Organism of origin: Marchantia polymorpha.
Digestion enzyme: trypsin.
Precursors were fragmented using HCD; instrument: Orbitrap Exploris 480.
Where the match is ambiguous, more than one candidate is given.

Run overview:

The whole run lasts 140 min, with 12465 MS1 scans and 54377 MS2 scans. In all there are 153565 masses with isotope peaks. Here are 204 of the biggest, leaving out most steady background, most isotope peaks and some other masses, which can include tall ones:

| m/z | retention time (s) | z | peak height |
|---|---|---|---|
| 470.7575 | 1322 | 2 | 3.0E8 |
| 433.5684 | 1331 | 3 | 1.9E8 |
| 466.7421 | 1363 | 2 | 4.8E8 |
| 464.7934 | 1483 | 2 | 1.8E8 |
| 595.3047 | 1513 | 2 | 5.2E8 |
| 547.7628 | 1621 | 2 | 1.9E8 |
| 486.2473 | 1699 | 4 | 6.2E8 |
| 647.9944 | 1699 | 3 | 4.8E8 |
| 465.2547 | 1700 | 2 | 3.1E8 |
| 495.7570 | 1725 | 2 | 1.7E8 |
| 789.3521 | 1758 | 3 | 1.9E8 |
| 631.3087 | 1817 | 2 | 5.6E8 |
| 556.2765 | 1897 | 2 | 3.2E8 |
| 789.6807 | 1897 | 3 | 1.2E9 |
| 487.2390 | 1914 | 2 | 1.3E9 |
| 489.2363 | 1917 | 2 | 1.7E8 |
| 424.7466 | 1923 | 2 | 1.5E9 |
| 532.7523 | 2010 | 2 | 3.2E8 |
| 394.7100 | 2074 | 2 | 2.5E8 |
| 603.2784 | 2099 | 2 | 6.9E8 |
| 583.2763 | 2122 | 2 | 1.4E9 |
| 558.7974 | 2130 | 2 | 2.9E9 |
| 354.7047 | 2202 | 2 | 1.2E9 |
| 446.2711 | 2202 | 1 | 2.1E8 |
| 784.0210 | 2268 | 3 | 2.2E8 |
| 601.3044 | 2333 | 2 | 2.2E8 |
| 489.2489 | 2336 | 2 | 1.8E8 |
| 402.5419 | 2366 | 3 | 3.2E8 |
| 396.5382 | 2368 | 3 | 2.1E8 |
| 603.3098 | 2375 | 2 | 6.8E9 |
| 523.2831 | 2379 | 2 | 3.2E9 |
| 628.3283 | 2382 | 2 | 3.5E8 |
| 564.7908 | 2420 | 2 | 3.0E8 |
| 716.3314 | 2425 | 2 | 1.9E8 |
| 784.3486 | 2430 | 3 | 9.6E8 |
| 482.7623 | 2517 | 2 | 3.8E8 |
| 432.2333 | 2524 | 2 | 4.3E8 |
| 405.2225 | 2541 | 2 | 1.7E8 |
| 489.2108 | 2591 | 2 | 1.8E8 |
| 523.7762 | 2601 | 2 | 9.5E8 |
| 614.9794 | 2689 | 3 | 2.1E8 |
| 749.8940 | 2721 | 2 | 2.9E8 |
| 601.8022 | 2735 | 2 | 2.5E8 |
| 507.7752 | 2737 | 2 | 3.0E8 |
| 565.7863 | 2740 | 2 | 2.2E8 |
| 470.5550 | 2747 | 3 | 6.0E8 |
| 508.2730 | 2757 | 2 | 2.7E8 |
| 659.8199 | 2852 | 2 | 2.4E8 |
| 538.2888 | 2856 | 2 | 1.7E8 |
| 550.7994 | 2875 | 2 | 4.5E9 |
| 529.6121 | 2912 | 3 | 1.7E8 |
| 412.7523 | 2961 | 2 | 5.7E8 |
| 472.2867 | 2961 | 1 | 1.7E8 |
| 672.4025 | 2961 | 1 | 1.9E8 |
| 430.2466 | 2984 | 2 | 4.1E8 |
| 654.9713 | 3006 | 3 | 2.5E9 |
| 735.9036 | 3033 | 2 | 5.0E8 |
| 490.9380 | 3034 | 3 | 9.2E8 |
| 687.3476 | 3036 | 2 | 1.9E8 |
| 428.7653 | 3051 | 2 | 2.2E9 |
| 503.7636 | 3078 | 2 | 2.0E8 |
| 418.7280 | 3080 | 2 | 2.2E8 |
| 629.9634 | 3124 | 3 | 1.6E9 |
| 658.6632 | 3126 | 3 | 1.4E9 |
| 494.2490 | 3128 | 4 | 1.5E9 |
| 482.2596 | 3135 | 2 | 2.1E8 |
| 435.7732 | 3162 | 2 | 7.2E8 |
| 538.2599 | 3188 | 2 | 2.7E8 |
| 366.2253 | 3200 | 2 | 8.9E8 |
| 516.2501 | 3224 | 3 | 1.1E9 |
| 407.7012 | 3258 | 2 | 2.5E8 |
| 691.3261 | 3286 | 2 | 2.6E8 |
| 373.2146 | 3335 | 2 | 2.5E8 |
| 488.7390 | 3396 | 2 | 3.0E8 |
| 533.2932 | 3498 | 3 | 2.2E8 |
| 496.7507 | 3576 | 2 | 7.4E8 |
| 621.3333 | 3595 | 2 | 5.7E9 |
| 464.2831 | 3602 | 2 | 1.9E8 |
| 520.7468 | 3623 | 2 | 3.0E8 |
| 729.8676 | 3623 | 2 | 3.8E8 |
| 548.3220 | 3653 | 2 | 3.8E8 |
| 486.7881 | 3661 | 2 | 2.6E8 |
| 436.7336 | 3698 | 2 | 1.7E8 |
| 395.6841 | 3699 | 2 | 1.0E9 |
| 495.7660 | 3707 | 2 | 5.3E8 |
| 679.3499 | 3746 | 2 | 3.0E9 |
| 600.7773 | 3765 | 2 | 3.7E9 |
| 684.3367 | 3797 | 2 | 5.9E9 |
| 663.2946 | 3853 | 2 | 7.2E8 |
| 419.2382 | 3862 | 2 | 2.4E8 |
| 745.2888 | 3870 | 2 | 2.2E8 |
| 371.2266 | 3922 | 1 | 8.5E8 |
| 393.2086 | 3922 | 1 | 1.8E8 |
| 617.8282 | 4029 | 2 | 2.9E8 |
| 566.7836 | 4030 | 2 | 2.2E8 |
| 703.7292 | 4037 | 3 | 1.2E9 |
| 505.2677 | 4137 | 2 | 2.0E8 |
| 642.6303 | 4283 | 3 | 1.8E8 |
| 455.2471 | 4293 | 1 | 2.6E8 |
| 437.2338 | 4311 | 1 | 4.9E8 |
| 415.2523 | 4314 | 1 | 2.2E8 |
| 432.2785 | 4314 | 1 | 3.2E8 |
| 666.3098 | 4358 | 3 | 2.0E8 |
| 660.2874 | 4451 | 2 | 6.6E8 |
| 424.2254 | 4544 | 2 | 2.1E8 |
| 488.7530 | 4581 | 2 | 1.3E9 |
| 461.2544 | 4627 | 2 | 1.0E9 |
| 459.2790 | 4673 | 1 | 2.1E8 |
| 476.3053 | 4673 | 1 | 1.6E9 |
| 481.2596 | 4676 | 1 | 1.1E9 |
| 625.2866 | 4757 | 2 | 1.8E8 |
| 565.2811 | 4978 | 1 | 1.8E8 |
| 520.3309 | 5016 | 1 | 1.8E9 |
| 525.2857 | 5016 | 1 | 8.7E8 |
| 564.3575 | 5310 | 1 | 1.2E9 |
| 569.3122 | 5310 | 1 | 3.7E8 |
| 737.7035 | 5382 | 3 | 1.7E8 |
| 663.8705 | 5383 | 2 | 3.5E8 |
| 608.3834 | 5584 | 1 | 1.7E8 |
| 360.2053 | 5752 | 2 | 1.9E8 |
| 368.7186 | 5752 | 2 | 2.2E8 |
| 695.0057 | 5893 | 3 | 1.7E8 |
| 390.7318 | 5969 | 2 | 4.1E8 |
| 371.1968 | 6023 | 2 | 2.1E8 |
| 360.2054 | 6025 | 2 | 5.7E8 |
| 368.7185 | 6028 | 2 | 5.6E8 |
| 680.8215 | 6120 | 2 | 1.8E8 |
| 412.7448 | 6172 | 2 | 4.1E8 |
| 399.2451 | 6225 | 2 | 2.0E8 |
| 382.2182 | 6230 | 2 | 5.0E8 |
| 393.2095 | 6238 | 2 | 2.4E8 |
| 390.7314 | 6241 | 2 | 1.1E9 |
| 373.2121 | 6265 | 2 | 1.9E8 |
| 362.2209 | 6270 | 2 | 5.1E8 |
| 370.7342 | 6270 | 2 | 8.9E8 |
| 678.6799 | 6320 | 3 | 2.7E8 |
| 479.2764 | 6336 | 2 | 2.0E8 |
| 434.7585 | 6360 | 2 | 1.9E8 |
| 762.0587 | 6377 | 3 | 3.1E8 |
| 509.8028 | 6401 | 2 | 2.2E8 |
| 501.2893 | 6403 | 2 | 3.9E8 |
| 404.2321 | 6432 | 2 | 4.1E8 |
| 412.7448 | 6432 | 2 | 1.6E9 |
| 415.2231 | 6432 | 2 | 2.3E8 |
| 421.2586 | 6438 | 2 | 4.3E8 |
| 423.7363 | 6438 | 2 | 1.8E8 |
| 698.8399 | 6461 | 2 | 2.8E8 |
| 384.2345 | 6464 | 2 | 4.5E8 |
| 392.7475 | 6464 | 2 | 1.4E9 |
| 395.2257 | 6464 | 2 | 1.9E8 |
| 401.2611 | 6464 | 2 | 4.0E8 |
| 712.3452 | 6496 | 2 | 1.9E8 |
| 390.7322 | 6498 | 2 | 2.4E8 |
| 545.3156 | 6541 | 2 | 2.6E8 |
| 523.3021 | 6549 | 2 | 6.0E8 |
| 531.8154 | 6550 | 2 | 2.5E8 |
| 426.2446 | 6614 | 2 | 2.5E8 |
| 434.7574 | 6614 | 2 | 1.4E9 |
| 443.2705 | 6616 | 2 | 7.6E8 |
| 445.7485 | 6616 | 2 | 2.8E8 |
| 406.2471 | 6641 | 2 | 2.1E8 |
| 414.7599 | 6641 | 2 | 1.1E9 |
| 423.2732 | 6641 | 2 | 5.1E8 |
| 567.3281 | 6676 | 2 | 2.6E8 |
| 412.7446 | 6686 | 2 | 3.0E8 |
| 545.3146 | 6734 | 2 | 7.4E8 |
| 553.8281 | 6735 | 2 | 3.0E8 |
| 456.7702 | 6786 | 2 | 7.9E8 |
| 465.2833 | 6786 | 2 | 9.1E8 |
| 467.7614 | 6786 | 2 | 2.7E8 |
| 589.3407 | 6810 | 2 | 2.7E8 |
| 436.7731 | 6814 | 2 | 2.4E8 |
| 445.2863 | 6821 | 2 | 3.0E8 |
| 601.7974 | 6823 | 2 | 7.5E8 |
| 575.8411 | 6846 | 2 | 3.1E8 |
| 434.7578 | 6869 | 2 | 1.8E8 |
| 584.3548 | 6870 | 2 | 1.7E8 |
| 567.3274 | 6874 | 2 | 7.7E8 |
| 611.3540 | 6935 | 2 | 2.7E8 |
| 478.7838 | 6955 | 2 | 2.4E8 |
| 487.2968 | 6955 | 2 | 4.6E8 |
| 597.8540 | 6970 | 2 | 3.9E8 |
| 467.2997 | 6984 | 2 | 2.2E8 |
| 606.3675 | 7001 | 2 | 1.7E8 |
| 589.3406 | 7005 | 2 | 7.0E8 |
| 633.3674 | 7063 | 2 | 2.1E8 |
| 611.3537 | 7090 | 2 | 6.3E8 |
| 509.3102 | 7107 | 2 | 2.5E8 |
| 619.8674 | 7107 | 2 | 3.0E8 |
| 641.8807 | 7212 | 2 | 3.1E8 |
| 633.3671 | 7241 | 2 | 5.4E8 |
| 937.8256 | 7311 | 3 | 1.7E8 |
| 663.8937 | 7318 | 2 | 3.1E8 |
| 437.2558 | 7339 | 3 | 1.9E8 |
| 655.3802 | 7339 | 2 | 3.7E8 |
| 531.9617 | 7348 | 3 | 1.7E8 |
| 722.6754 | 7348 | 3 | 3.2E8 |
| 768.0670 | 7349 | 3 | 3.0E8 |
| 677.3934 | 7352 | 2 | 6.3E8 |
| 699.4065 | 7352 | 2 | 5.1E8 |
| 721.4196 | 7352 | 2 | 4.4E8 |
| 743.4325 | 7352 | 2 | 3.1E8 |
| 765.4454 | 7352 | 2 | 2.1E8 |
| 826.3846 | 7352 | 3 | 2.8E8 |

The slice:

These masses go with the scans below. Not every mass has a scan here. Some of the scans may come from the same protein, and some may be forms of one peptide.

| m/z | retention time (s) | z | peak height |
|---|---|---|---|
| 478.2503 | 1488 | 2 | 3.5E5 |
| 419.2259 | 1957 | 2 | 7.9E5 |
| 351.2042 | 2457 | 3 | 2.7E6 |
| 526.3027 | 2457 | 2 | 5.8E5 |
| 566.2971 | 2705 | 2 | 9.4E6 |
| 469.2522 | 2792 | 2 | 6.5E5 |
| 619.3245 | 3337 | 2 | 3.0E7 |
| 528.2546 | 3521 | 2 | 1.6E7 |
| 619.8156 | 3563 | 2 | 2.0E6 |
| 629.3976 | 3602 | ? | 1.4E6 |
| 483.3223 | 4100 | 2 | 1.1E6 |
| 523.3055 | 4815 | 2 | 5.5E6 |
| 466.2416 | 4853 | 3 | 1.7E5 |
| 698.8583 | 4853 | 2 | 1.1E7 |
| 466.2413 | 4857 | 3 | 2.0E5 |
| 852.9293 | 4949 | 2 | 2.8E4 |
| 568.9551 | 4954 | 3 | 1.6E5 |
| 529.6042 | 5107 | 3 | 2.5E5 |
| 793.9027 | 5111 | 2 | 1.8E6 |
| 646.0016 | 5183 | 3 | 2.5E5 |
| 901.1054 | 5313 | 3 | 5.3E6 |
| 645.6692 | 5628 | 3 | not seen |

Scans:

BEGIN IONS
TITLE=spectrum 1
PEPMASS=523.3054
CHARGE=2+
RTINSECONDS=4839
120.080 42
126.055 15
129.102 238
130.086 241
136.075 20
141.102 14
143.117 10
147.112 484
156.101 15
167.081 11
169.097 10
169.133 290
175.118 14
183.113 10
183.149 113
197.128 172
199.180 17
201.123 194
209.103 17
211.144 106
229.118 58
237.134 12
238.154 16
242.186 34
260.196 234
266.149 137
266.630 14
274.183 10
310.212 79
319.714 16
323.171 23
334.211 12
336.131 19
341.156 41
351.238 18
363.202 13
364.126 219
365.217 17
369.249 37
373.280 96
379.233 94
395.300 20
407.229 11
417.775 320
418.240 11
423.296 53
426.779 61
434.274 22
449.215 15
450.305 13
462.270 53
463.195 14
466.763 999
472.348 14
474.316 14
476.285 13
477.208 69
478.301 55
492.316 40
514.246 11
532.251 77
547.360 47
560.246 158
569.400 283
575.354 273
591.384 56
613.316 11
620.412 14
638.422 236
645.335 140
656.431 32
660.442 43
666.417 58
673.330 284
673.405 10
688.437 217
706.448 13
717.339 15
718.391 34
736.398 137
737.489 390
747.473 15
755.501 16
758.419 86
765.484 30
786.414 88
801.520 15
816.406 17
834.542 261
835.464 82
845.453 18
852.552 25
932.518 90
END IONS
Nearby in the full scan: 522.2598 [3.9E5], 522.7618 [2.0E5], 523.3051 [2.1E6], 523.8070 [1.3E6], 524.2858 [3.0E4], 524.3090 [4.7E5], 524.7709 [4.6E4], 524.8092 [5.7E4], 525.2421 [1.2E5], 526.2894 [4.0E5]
Matches:
#1 IPVS(+79.97)PVIIK, very strong, 99%
Protein: protein-serine/threonine phosphatase (AXG93_2779s1160, A0A176W3E7)
Matched peaks: y1-H2O 129.102, y1-NH3 130.086, y1 147.112, int PV-CO 169.133, a2 183.149, int PV 197.128, b2 211.144, y2-H2O 242.186, y2 260.196, b3 310.212, y6-H3PO4²⁺ 319.714, int PVS(+79.97) 364.126, y7-H3PO4²⁺ 369.249, y3 373.280, b4-H3PO4 379.233, y8-H3PO4²⁺ 417.775, y7²⁺ 418.240, int PVII 423.296, a4 449.215, int VS(+79.97)PV 463.195, y8²⁺ 466.763, y4 472.348, parent-H3PO4²⁺ 474.316, b5-H3PO4 476.285, b4 477.208, int PVS(+79.97)PV 560.246, y5 569.400, b6-H3PO4 575.354, y6-H3PO4 638.422, a6 645.335, b6 673.330, b7-H3PO4 688.437, y6-H2O 718.391, y6 736.398, y7-H3PO4 737.489, a7 758.419, b7 786.414, b8-H3PO4 801.520, y8-H3PO4 834.542, y7 835.464, y8 932.518

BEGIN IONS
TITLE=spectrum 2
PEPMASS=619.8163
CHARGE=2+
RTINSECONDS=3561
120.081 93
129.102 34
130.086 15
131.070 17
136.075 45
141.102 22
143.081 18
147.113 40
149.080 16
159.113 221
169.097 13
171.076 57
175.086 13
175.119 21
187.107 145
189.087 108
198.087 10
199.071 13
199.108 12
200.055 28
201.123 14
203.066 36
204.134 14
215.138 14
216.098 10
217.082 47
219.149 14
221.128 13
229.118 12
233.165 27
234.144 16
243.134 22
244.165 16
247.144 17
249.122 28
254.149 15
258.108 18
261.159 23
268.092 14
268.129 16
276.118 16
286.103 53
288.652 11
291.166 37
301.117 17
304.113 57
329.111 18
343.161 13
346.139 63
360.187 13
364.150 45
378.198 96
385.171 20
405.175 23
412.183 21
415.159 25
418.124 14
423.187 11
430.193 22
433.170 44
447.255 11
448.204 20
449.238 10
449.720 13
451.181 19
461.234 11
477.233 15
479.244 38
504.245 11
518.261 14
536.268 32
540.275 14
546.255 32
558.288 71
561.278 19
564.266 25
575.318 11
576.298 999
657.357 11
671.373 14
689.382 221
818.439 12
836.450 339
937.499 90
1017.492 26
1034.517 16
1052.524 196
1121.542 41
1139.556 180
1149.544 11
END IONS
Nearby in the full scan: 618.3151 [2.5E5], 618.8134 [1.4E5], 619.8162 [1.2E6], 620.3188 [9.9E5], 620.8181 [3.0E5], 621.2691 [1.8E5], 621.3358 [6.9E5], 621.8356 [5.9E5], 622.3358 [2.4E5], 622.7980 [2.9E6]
Matches:
#1 VSN(+0.98)TFLPTSGSK, very strong, 99%
Protein: protein-serine/threonine phosphatase (AXG93_2779s1160, A0A176W3E7)
Matched peaks: Imm-F 120.081, y1-H2O 129.102, y1-NH3 130.086, y1 147.113, a2 159.113, b2-H2O 169.097, int TS-H2O 171.076, b2 187.107, int TS 189.087, int N(+0.98)T-H2O 199.071, int PT 199.108, int SN(+0.98) 203.066, int N(+0.98)T 217.082, int TF-CO 221.128, int FL-CO 233.165, y2 234.144, int TF 249.122, int FL 261.159, int SN(+0.98)T-H2O 286.103, y6²⁺ 288.652, y3 291.166, int SN(+0.98)T 304.113, int PTSG 343.161, int N(+0.98)TF-H2O 346.139, y4-H2O 360.187, int N(+0.98)TF 364.150, y4 378.198, b4-H2O 385.171, int PTSGS 430.193, int SN(+0.98)TF 451.181, y5-H2O 461.234, int N(+0.98)TFL 477.233, y5 479.244, y6-H2O 558.288, y11-H2O²⁺ 561.278, y6 576.298, y7-H2O 671.373, y7 689.382, y8-H2O 818.439, y8 836.450, y9 937.499, y10-H2O 1034.517, y10 1052.524, y11-H2O 1121.542, y11 1139.556

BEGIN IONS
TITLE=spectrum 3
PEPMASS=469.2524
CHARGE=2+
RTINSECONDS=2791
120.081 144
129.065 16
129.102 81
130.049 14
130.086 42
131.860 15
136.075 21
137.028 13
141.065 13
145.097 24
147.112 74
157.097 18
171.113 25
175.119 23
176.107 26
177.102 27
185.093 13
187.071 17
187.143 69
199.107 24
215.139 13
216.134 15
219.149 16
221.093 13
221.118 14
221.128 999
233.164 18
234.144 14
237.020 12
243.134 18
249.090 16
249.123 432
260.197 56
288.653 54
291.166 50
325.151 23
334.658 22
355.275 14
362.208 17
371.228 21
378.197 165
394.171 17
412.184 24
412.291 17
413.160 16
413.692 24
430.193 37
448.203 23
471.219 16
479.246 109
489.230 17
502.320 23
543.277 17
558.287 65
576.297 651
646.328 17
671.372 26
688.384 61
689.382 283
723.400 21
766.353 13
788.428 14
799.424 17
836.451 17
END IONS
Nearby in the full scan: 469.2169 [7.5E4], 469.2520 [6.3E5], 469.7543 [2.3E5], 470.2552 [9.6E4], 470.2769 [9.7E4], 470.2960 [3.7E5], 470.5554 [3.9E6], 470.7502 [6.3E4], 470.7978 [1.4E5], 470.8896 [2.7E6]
Compared with scan 2, this peptide measures about 301.13 Da lighter. Shared peaks include that scan's y2, y3, y4, y5, y6, y6²⁺, y7 and y8.
Matches:
#1 TFLPTSGSK, very strong, 99%
Protein: protein-serine/threonine phosphatase (AXG93_2779s1160, A0A176W3E7)
Matched peaks: Imm-F 120.081, y1-H2O 129.102, y1-NH3 130.086, y1 147.112, int PT-CO 171.113, int PT 199.107, y2-H2O 216.134, a2 221.128, y2 234.144, b2 249.123, y6²⁺ 288.653, y3 291.166, b3 362.208, y4 378.197, int PTSGS 430.193, y5 479.246, y6-H2O 558.287, y6 576.297, y7-H2O 671.372, y7 689.382, y8 836.451

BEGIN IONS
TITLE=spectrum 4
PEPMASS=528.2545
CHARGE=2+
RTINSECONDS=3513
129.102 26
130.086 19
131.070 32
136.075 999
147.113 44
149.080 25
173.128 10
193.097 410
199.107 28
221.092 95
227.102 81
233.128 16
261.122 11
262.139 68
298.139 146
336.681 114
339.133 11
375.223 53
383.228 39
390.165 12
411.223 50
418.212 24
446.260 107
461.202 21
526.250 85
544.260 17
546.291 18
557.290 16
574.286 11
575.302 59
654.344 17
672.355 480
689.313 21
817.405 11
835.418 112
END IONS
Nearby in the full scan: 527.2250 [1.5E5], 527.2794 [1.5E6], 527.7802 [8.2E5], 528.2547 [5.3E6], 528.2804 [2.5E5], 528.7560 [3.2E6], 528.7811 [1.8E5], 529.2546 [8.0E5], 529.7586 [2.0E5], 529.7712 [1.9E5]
Matches:
#1 GYYPEALDK, very strong, 99%
Protein: protein-serine/threonine phosphatase (AXG93_2779s1160, A0A176W3E7)
Matched peaks: y1-H2O 129.102, y1-NH3 130.086, Imm-Y 136.075, y1 147.113, a2 193.097, int PE-CO 199.107, b2 221.092, int PE 227.102, int YP-CO 233.128, int YP 261.122, y2 262.139, int PEA 298.139, y6²⁺ 336.681, y3 375.223, int YPE 390.165, int PEAL 411.223, y7²⁺ 418.212, y4 446.260, int YPEA 461.202, int PEALD 526.250, y5-H2O 557.290, y5 575.302, y6-H2O 654.344, y6 672.355, y7-H2O 817.405, y7 835.418

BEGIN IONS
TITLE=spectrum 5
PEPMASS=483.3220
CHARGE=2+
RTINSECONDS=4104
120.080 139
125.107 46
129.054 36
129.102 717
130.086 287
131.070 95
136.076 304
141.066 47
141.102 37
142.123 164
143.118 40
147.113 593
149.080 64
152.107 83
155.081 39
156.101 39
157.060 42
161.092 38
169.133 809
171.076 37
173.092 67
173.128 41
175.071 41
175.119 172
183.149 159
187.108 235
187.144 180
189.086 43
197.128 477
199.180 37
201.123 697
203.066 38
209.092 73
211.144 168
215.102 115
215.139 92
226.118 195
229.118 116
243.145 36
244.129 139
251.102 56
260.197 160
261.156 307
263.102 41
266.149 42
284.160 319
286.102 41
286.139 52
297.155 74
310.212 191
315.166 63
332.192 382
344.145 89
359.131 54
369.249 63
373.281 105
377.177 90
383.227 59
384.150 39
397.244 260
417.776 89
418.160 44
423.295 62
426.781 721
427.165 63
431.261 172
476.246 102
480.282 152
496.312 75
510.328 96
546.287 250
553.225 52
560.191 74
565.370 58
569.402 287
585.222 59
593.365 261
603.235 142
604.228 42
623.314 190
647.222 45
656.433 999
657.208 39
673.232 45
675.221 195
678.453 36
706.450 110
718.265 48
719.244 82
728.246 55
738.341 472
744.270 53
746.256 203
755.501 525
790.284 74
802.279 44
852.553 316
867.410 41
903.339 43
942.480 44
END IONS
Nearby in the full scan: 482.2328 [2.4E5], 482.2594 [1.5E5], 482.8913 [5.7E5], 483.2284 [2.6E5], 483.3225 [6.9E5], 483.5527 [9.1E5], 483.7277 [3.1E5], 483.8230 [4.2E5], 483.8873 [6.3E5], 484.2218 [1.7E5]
Against scan 1, this peptide measures about 79.97 Da lighter. Recurring here: scan 1's b2, b3, y1, y2, y3 and y5. Shifted by that mass: scan 1's b4 to 397.244, b6 to 593.365, b7 to 706.450, y6 to 656.433, y7 to 755.501.
Matches:
#1 IPVSPVIIK, very strong, 99%
Protein: protein-serine/threonine phosphatase (AXG93_2779s1160, A0A176W3E7)
Matched peaks: y1-H2O 129.102, y1-NH3 130.086, y1 147.113, a2 183.149, b2 211.144, y2 260.197, int PVS-H2O 266.149, int PVS 284.160, b3 310.212, y7-H2O²⁺ 369.249, y3 373.281, int VSPV 383.227, b4 397.244, y8-H2O²⁺ 417.776, int PVII 423.295, y8²⁺ 426.781, int PVSPV 480.282, a6 565.370, y5 569.402, b6 593.365, y6 656.433, a7 678.453, b7 706.450, y7 755.501, y8 852.553

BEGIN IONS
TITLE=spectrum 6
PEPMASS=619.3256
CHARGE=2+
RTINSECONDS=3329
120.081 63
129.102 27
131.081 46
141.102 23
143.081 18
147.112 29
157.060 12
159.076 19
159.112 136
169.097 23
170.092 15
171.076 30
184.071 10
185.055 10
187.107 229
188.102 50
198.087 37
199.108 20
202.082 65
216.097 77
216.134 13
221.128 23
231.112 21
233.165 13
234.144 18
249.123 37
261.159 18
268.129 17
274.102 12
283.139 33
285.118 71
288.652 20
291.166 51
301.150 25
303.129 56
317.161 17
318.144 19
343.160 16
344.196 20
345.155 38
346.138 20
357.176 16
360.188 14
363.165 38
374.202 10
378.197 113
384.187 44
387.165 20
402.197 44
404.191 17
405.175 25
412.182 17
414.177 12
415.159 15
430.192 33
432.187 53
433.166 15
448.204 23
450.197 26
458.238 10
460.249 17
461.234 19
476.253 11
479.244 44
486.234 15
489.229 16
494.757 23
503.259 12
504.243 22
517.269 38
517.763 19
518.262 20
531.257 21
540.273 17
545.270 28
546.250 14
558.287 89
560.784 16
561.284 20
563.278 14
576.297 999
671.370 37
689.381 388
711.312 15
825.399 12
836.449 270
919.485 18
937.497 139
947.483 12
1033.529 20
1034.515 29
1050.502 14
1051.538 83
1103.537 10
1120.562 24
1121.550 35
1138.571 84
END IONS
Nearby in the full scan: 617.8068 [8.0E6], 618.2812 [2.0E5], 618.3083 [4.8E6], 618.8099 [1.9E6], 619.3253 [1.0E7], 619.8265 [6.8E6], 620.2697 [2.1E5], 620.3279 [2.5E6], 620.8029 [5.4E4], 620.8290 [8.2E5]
Against scan 2, the neutral mass is about 0.98 Da lighter. Shared peaks include that scan's y3, y4, y5, y6, y6²⁺, y7, y8 and y9. Shifted by that mass: scan 2's y10 to 1051.538, y11 to 1138.571.
Matches:
#1 VSNTFLPTSGSK, very strong, 99%
Protein: protein-serine/threonine phosphatase (AXG93_2779s1160, A0A176W3E7)
Matched peaks: Imm-F 120.081, y1-H2O 129.102, y1 147.112, a2 159.112, b2-H2O 169.097, int SN-H2O 184.071, b2 187.107, int NT-CO 188.102, int NT-H2O 198.087, int PT 199.108, int SN 202.082, int NT 216.097, y2-H2O 216.134, int TF-CO 221.128, int TF-H2O 231.112, int FL-CO 233.165, y2 234.144, int TF 249.123, int FL 261.159, b3-H2O 283.139, int SNT-H2O 285.118, y6²⁺ 288.652, y3 291.166, b3 301.150, int SNT 303.129, int PTSG 343.160, int NTF-H2O 345.155, y4-H2O 360.188, int NTF 363.165, a4 374.202, y4 378.197, b4-H2O 384.187, b4 402.197, int PTSGS 430.192, int SNTF 450.197, y9-H2O²⁺ 460.249, y5-H2O 461.234, int NTFL 476.253, y5 479.244, y10-H2O²⁺ 517.269, y10-NH3²⁺ 517.763, y10-NH3²⁺ 13C 518.262, b5-H2O 531.257, y6-H2O 558.287, y11-H2O²⁺ 560.784, y11-H2O²⁺ 13C 561.284, y6 576.297, y7-H2O 671.370, y7 689.381, y8 836.449, y9-H2O 919.485, y9 937.497, b9 947.483, y10-H2O 1033.529, y10-NH3 1034.515, y10 1051.538, y11-H2O 1120.562, y11-NH3 1121.550, y11 1138.571

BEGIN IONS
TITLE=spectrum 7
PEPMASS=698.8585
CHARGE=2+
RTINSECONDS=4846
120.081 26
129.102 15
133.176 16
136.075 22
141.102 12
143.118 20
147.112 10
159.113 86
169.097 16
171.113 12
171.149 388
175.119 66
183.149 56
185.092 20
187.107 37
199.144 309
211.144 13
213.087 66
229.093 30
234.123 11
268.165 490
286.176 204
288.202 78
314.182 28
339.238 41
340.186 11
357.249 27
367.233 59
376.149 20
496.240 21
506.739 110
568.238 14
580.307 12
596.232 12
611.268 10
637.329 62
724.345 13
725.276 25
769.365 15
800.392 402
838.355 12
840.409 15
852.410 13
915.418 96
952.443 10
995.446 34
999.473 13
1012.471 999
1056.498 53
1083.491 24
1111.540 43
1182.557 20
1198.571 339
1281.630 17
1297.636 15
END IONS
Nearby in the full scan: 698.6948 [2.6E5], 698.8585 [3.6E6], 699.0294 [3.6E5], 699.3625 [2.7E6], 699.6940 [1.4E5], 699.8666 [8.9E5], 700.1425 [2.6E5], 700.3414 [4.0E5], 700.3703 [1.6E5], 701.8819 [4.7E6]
Matches:
#1 VVSVPDYGYELR, very strong, 99%
Protein: protein-serine/threonine phosphatase (AXG93_2779s1160, A0A176W3E7)
Matched peaks: Imm-Y 136.075, int VS-CO 159.113, int VS-H2O 169.097, a2 171.149, y1 175.119, int PD-CO 185.092, int VS 187.107, b2 199.144, int PD 213.087, b3-H2O 268.165, b3 286.176, y2 288.202, b4-H2O 367.233, int PDY 376.149, y8²⁺ 506.739, y4 580.307, int PDYGY 596.232, y5 637.329, int PDYGYE 725.276, y6 800.392, y7 915.418, y8-NH3 995.446, y8 1012.471, y9 1111.540, y10 1198.571, y11 1297.636

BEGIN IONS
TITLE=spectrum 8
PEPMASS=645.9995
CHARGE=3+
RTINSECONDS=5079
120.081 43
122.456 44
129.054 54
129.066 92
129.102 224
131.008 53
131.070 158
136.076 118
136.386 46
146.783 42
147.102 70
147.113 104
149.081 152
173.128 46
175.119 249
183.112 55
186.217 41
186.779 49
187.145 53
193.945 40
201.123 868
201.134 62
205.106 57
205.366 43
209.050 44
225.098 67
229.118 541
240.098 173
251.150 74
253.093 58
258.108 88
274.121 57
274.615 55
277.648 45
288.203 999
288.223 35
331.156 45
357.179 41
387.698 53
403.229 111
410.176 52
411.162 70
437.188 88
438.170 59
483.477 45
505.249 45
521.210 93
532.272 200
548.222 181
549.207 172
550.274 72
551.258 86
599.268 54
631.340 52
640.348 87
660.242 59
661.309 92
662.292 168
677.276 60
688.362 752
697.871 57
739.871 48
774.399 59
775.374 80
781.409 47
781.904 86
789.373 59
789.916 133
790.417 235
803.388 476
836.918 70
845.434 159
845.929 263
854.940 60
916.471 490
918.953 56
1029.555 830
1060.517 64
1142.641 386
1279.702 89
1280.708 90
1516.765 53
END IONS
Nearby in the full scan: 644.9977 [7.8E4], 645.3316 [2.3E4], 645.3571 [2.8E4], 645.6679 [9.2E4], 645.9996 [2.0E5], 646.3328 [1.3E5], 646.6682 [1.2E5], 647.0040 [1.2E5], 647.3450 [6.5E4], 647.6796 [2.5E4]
Matches:
#1 VEQGGANHILLDGVEDLR as its M+1 isotope, weak, 60%
#2 VEQGGAN(+0.98)HILLDGVEDLR, very weak, 25%
A deamidated peptide is hard to tell from a heavier isotope of the unmodified one.
Protein: protein-serine/threonine phosphatase (AXG93_2779s1160, A0A176W3E7)
Matched peaks (best match): int GA 129.066, y1 175.119, a2 201.123, b2 229.118, int EQ-H2O 240.098, int HI 251.150, int EQ 258.108, y2 288.203, b3 357.179, y3 403.229, y4 532.272, y5 631.340, y11²⁺ 640.348, y6 688.362, y15²⁺ 789.916, y15²⁺ 13C 790.417, y7 803.388, y16-NH3²⁺ 845.434, y16-NH3²⁺ 13C 845.929, y8 916.471, y9 1029.555, y10 1142.641, y11 1279.702, y11 13C 1280.708

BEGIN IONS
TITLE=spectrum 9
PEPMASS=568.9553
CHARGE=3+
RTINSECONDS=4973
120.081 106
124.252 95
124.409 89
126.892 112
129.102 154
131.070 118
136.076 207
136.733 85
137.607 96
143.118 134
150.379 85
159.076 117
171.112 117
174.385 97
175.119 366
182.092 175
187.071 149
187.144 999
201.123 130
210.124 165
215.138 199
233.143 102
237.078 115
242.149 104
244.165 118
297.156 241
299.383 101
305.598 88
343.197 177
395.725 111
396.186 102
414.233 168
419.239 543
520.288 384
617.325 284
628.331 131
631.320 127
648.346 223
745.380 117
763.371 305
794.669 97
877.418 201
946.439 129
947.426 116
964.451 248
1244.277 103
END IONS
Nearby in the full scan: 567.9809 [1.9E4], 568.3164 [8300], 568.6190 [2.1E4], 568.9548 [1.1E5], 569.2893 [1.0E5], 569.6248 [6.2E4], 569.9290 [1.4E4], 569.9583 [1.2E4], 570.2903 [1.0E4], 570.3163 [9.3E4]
Matches:
#1 TLQAVDLSNDQTPFR, very strong, 99%
Protein: protein-serine/threonine phosphatase (AXG93_2779s1160, A0A176W3E7)
Matched peaks: Imm-F 120.081, int AV-CO 143.118, int AV 171.112, y1 175.119, a2 187.144, int LS 201.123, y3²⁺ 210.124, b2 215.138, int LQ 242.149, b3 343.197, b4 414.233, y3 419.239, y4 520.288, b6 628.331, y5-NH3 631.320, y5 648.346, y6 763.371, y7 877.418, y8-H2O 946.439, y8-NH3 947.426, y8 964.451

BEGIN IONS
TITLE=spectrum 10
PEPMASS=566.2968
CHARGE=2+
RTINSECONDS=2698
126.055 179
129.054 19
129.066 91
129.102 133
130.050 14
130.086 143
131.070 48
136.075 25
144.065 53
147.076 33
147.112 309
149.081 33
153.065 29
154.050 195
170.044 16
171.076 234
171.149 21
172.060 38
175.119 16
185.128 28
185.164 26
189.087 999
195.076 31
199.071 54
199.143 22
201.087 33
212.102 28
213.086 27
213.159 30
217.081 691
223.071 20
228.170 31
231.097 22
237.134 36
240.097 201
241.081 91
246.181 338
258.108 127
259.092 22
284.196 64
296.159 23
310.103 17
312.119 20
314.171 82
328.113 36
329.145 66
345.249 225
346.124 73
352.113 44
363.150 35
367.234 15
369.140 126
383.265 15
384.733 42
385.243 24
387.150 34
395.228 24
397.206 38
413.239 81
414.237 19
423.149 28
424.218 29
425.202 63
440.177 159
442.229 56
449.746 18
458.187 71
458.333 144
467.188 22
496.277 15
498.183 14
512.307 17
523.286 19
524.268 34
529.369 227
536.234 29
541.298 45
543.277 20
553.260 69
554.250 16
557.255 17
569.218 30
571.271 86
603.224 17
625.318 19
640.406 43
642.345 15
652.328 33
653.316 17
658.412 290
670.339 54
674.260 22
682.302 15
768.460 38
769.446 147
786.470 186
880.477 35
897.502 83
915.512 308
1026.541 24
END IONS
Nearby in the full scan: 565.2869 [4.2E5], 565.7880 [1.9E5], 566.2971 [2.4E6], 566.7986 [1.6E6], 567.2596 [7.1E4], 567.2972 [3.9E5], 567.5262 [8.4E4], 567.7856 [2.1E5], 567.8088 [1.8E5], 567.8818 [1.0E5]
Matches:
#1 SEEQEALVVK, very strong, 99%
Protein: protein-serine/threonine phosphatase (AXG93_2779s1160, A0A176W3E7)
Matched peaks: y1-H2O 129.102, y1-NH3 130.086, y1 147.112, int VV-CO 171.149, int AL 185.128, int LV-CO 185.164, a2 189.087, b2-H2O 199.071, int VV 199.143, int EA 201.087, int LV 213.159, b2 217.081, y2-H2O 228.170, int EE-CO 231.097, int EQ-H2O 240.097, int EE-H2O 241.081, y2 246.181, int EQ 258.108, int EE 259.092, int ALV 284.196, int EAL-H2O 296.159, int EAL 314.171, b3-H2O 328.113, int QEA 329.145, y3 345.249, b3 346.124, int EEQ-H2O 369.140, int ALVV 383.265, y7-H2O²⁺ 384.733, int EEQ 387.150, int EALV 413.239, int QEAL 442.229, y8-NH3²⁺ 449.746, int EQEA 458.187, y4 458.333, y5 529.369, b5 603.224, y6-H2O 640.406, y6 658.412, b6 674.260, y7-H2O 768.460, y7-NH3 769.446, y7 786.470, y8-H2O 897.502, y8 915.512, y9-H2O 1026.541

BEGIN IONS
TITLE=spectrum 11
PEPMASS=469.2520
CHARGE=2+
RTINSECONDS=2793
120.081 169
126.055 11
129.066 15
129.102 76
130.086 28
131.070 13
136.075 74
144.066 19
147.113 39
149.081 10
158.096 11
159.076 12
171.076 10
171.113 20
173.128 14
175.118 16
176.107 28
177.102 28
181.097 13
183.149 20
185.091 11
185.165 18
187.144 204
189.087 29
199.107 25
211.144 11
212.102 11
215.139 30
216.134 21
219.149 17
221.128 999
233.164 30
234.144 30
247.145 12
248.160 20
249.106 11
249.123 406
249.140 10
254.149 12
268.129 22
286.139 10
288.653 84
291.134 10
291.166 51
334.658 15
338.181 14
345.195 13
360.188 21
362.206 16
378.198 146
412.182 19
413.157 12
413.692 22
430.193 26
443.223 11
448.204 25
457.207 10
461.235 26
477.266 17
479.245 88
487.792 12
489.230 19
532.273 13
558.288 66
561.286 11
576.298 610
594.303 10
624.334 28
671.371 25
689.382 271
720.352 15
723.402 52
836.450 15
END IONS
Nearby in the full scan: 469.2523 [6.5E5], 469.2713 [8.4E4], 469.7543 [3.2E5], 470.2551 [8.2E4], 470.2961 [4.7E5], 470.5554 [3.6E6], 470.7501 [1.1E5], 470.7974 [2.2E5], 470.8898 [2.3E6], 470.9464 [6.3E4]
Same precursor as scan 3 and at about the same time. Shared peaks include scan 3's y2, y3, y4, y5, y6, y6²⁺, y7 and y8.
Matches:
#1 TFLPTSGSK, very strong, 99%
Protein: protein-serine/threonine phosphatase (AXG93_2779s1160, A0A176W3E7)
Matched peaks: Imm-F 120.081, y1-H2O 129.102, y1-NH3 130.086, y1 147.113, int TS-H2O 171.076, int PT-CO 171.113, int PT-H2O 181.097, int LP-CO 183.149, int TS 189.087, int PT 199.107, int LP 211.144, y2-H2O 216.134, a2 221.128, y2 234.144, b2 249.123, int PTS-H2O 268.129, int PTS 286.139, y6²⁺ 288.653, y3 291.166, y7²⁺ 345.195, y4-H2O 360.188, b3 362.206, y4 378.198, int PTSGS 430.193, y5-H2O 461.235, y5 479.245, y6-H2O 558.288, y6 576.298, y7-H2O 671.371, y7 689.382, y8 836.450

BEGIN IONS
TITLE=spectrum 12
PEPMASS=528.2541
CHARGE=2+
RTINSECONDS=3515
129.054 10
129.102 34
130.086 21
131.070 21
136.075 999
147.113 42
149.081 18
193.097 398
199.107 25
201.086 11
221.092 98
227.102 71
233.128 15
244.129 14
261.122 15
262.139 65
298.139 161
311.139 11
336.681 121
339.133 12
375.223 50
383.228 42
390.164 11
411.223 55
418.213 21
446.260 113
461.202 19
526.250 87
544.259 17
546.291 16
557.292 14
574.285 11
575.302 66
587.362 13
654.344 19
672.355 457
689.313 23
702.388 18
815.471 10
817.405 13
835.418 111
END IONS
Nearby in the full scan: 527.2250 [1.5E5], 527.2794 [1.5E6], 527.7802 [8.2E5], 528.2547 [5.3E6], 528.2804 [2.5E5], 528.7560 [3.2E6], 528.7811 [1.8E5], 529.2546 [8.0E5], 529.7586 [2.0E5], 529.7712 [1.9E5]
The same precursor as scan 4 and at about the same time. The peaks in common include scan 4's y2, y3, y4, y5, y6, y6²⁺, y7 and y7²⁺.
Matches:
#1 GYYPEALDK, very strong, 99%
Protein: protein-serine/threonine phosphatase (AXG93_2779s1160, A0A176W3E7)
Matched peaks: y1-H2O 129.102, y1-NH3 130.086, Imm-Y 136.075, y1 147.113, a2 193.097, int PE-CO 199.107, int EA 201.086, b2 221.092, int PE 227.102, int YP-CO 233.128, y2-H2O 244.129, int YP 261.122, y2 262.139, int PEA 298.139, y6²⁺ 336.681, y3 375.223, int YPE 390.164, int PEAL 411.223, y7²⁺ 418.213, y4 446.260, int YPEA 461.202, int PEALD 526.250, y5-H2O 557.292, y5 575.302, y6-H2O 654.344, y6 672.355, y7-H2O 817.405, y7 835.418

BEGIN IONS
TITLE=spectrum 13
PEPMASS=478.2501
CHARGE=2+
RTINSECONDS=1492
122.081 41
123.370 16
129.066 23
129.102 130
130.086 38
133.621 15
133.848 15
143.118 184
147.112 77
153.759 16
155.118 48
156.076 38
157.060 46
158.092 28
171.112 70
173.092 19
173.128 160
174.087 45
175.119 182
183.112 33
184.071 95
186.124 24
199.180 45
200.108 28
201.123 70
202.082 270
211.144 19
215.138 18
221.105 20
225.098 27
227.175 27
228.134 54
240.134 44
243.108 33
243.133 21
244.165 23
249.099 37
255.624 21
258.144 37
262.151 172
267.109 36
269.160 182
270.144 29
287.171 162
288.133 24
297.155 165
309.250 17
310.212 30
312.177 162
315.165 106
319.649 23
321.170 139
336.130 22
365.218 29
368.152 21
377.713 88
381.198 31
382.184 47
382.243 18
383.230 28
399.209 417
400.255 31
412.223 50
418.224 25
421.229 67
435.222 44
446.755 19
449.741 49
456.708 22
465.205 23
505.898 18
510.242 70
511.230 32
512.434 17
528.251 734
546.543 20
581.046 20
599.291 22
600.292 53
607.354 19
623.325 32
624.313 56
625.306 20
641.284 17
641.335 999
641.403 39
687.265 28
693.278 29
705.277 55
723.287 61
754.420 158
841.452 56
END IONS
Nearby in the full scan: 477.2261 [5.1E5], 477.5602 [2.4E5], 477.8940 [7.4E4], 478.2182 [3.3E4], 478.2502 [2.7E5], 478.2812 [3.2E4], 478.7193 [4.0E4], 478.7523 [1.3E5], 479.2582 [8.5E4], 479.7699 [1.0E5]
Matches:
#1 GGSLLEHSR, very strong, 99%
Protein: protein-serine/threonine phosphatase (AXG93_2779s1160, A0A176W3E7)
Matched peaks: y1-NH3 158.092, int SL-CO 173.128, a3 174.087, y1 175.119, int SL-H2O 183.112, b3-H2O 184.071, int LL-CO 199.180, int SL 201.123, b3 202.082, int LE-CO 215.138, int HS 225.098, int LL 227.175, int GSL-H2O 240.134, int LE 243.133, int EH-H2O 249.099, y4-H2O²⁺ 255.624, int GSL 258.144, y2 262.151, int EH 267.109, a4 287.171, b4-H2O 297.155, b4 315.165, y5²⁺ 321.170, y6²⁺ 377.713, y3-H2O 381.198, y3-NH3 382.184, y3 399.209, y7-H2O²⁺ 412.223, y7²⁺ 421.229, y8²⁺ 449.741, y4-H2O 510.242, y4-NH3 511.230, y4 528.251, y5-H2O 623.325, y5-NH3 624.313, y5 641.335, y6 754.420, y7 841.452

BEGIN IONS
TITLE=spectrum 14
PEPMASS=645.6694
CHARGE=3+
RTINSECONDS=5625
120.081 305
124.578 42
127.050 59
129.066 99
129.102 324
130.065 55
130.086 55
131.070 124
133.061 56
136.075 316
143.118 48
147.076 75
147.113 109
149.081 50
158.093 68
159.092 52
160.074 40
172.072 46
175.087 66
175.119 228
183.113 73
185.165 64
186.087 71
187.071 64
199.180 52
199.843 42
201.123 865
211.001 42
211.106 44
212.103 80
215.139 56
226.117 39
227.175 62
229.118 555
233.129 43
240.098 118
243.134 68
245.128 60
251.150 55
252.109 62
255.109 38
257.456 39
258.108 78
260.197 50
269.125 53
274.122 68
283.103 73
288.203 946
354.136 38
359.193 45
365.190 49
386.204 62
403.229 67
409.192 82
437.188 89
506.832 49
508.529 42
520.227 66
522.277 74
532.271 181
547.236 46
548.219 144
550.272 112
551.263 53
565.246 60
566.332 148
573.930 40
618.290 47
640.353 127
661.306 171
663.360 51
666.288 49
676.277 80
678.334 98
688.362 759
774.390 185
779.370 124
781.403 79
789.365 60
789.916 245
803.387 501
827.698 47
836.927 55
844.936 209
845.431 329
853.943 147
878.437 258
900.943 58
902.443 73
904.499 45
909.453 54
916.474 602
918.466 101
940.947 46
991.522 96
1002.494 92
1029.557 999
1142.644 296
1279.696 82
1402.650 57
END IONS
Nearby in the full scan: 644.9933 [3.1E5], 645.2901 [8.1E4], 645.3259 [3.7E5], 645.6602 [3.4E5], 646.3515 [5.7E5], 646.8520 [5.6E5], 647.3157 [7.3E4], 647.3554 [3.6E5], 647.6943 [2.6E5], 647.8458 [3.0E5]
Matches:
#1 VEQGGANHILLDGVEDLR, very strong, 99%
Protein: protein-serine/threonine phosphatase (AXG93_2779s1160, A0A176W3E7)
Matched peaks: int GA 129.066, y1-NH3 158.093, y1 175.119, int QG 186.087, int IL-CO 199.180, a2 201.123, b2-H2O 211.106, int IL 227.175, b2 229.118, int EQ-H2O 240.098, int HI 251.150, int NH 252.109, int EQ 258.108, y2 288.203, int NHI 365.190, y3-NH3 386.204, y3 403.229, y4 532.271, y11²⁺ 640.353, y6 688.362, y15-NH3²⁺ 781.403, y15²⁺ 789.916, y7 803.387, y16-H2O²⁺ 844.936, y16-NH3²⁺ 845.431, y16²⁺ 853.943, y17-H2O²⁺ 909.453, y8 916.474, y17²⁺ 918.466, b10-NH3 1002.494, y9 1029.557, y10 1142.644, y11 1279.696

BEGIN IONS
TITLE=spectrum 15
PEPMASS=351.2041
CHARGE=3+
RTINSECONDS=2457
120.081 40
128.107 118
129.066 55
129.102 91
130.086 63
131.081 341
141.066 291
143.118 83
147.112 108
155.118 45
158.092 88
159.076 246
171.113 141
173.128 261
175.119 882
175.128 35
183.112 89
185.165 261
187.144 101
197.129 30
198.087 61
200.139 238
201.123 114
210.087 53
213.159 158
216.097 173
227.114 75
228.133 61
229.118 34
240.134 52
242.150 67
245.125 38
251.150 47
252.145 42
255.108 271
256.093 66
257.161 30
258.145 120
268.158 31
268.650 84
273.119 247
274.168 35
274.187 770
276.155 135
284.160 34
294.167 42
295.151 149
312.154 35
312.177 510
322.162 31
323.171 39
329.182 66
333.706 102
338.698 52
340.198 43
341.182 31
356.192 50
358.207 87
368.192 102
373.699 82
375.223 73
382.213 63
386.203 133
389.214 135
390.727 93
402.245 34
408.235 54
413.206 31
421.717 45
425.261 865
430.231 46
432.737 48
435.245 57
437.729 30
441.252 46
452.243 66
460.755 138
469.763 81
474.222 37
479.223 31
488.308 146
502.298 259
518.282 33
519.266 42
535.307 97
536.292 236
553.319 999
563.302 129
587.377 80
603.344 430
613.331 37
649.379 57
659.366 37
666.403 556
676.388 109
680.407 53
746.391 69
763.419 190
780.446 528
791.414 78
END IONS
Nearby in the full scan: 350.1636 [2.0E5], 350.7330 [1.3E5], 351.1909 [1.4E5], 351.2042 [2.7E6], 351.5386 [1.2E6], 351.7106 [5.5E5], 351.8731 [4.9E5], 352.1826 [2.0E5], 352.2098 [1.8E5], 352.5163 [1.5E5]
Matches:
#1 IGTNLQLHR, very strong, 99%
Protein: protein-serine/threonine phosphatase (AXG93_2779s1160, A0A176W3E7)
Matched peaks: int GT-CO 131.081, int GT-H2O 141.066, a2 143.118, y1-NH3 158.092, int GT 159.076, b2 171.113, y1 175.119, int TN-H2O 198.087, int NL-CO 200.139, int TN 216.097, int NL 228.133, int LQ 242.150, int LH 251.150, int GTN-H2O 255.108, y4-NH3²⁺ 268.650, int GTN 273.119, y2-H2O 294.167, y2-NH3 295.151, y2 312.177, int TNL 329.182, y5²⁺ 333.706, int NLQ 356.192, a4 358.207, b4-H2O 368.192, y6-NH3²⁺ 382.213, b4 386.203, y6²⁺ 390.727, y3-NH3 408.235, y3 425.261, y7-NH3²⁺ 432.737, y7²⁺ 441.252, y8-H2O²⁺ 460.755, y8²⁺ 469.763, y4-H2O 535.307, y4-NH3 536.292, y4 553.319, y5-NH3 649.379, y5 666.403, y6-NH3 763.419, y6 780.446

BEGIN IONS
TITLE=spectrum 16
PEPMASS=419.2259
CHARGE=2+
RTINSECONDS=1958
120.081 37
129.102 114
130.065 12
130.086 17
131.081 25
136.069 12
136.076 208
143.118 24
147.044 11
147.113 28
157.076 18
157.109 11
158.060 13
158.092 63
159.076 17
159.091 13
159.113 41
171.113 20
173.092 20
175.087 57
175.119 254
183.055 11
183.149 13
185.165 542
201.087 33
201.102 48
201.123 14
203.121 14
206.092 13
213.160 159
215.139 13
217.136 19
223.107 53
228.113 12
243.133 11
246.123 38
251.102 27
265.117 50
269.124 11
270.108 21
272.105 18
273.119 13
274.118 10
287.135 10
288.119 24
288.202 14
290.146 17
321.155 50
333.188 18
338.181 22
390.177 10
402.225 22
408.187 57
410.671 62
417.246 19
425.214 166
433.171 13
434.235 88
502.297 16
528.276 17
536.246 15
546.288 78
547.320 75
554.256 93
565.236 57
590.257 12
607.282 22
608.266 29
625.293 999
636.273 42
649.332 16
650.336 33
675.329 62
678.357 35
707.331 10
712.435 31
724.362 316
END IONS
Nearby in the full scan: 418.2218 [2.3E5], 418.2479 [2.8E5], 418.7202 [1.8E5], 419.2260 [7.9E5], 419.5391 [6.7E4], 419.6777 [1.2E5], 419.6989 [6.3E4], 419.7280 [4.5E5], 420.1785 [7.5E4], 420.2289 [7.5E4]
Matches:
#1 IVAESYR, very strong, 99%
Protein: protein-serine/threonine phosphatase (AXG93_2779s1160, A0A176W3E7)
Matched peaks: Imm-Y 136.076, int VA-CO 143.118, y1-H2O 157.109, y1-NH3 158.092, int VA 171.113, int AE-CO 173.092, y1 175.119, a2 185.165, int AE 201.087, b2 213.160, int SY-CO 223.107, int SY 251.102, int AES-H2O 270.108, int AES 288.119, y2-NH3 321.155, y2 338.181, y3-NH3 408.187, y3 425.214, y4-H2O 536.246, y4 554.256, y5-H2O 607.282, y5-NH3 608.266, y5 625.293, y6-NH3 707.331, y6 724.362

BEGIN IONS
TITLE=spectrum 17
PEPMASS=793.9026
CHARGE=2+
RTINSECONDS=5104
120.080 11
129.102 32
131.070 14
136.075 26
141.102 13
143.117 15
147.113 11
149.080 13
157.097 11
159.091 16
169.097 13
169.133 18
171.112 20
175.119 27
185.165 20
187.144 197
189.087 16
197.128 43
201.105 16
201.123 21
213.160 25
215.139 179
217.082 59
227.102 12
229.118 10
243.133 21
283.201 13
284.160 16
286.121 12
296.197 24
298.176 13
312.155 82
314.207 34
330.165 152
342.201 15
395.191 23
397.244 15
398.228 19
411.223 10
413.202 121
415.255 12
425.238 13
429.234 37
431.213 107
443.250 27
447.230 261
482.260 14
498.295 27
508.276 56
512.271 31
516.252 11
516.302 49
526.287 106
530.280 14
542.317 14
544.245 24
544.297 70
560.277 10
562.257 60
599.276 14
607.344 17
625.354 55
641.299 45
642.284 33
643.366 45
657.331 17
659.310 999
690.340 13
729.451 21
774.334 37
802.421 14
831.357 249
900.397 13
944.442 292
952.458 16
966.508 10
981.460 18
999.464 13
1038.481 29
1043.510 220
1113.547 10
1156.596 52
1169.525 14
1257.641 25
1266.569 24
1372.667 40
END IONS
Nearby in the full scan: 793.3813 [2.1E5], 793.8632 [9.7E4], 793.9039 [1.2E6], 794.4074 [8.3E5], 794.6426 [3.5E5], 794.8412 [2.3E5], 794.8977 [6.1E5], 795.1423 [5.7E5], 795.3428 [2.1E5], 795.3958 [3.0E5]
Matches:
#1 TLDTLVLGDPN(+0.98)GSAGR, very strong, 99%
Protein: protein-serine/threonine phosphatase (AXG93_2779s1160, A0A176W3E7)
Matched peaks: int LG-CO 143.117, int LG 171.112, y1 175.119, int LV-CO 185.165, a2 187.144, int DT-CO 189.087, b2-H2O 197.128, int LD-CO 201.123, int LV 213.160, b2 215.139, int DT 217.082, int LD 229.118, int TLV-H2O 296.197, b3-H2O 312.155, int TLV 314.207, b3 330.165, b4-H2O 413.202, int DTLV 429.234, b4 431.213, int LDTL 443.250, y5 447.230, a5 516.302, b5-H2O 526.287, y6-H2O 544.245, b5 544.297, y6 562.257, b6-H2O 625.354, y7-H2O 641.299, y7-NH3 642.284, b6 643.366, y7 659.310, y8 774.334, y9 831.357, y10 944.442, y11 1043.510, y12 1156.596, y13 1257.641, y14 1372.667

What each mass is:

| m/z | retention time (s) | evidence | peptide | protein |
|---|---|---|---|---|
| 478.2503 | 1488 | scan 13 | GGSLLEHSR | protein-serine/threonine phosphatase (A0A176W3E7) |
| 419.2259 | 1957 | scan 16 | IVAESYR | protein-serine/threonine phosphatase (A0A176W3E7) |
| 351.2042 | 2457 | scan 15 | IGTNLQLHR | protein-serine/threonine phosphatase (A0A176W3E7) |
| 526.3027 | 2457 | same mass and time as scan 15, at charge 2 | IGTNLQLHR | protein-serine/threonine phosphatase (A0A176W3E7) |
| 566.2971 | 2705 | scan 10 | SEEQEALVVK | protein-serine/threonine phosphatase (A0A176W3E7) |
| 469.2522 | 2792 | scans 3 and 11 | TFLPTSGSK | protein-serine/threonine phosphatase (A0A176W3E7) |
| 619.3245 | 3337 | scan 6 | VSNTFLPTSGSK | protein-serine/threonine phosphatase (A0A176W3E7) |
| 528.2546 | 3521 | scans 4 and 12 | GYYPEALDK | protein-serine/threonine phosphatase (A0A176W3E7) |
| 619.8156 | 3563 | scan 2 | VSN(+0.98)TFLPTSGSK | protein-serine/threonine phosphatase (A0A176W3E7) |
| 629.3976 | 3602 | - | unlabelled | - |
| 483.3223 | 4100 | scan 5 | IPVSPVIIK | protein-serine/threonine phosphatase (A0A176W3E7) |
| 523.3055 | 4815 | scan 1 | IPVS(+79.97)PVIIK | protein-serine/threonine phosphatase (A0A176W3E7) |
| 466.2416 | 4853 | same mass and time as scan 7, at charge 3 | VVSVPDYGYELR | protein-serine/threonine phosphatase (A0A176W3E7) |
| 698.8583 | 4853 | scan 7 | VVSVPDYGYELR | protein-serine/threonine phosphatase (A0A176W3E7) |
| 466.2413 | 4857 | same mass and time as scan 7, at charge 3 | VVSVPDYGYELR | protein-serine/threonine phosphatase (A0A176W3E7) |
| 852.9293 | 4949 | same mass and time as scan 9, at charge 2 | TLQAVDLSNDQTPFR | protein-serine/threonine phosphatase (A0A176W3E7) |
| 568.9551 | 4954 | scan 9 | TLQAVDLSNDQTPFR | protein-serine/threonine phosphatase (A0A176W3E7) |
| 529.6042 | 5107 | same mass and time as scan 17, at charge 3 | TLDTLVLGDPN(+0.98)GSAGR | protein-serine/threonine phosphatase (A0A176W3E7) |
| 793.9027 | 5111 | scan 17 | TLDTLVLGDPN(+0.98)GSAGR | protein-serine/threonine phosphatase (A0A176W3E7) |
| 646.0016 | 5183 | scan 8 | VEQGGANHILLDGVEDLR as its M+1 isotope (uncertain) | protein-serine/threonine phosphatase (A0A176W3E7) |
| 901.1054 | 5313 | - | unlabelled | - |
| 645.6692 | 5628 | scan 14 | VEQGGANHILLDGVEDLR | protein-serine/threonine phosphatase (A0A176W3E7) |

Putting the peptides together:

- Scans 1, 2, 3, 4, 5, 6, 7, 8, 9, 10, 11, 12, 13, 14, 15, 16 and 17: 12 peptides of protein-serine/threonine phosphatase (AXG93_2779s1160, A0A176W3E7). These scans cover residues 133-141, 207-230, 238-246, 311-319, 360-374, 495-501, 555-564, 567-582, 595-612 and 623-631 of its 682 residues.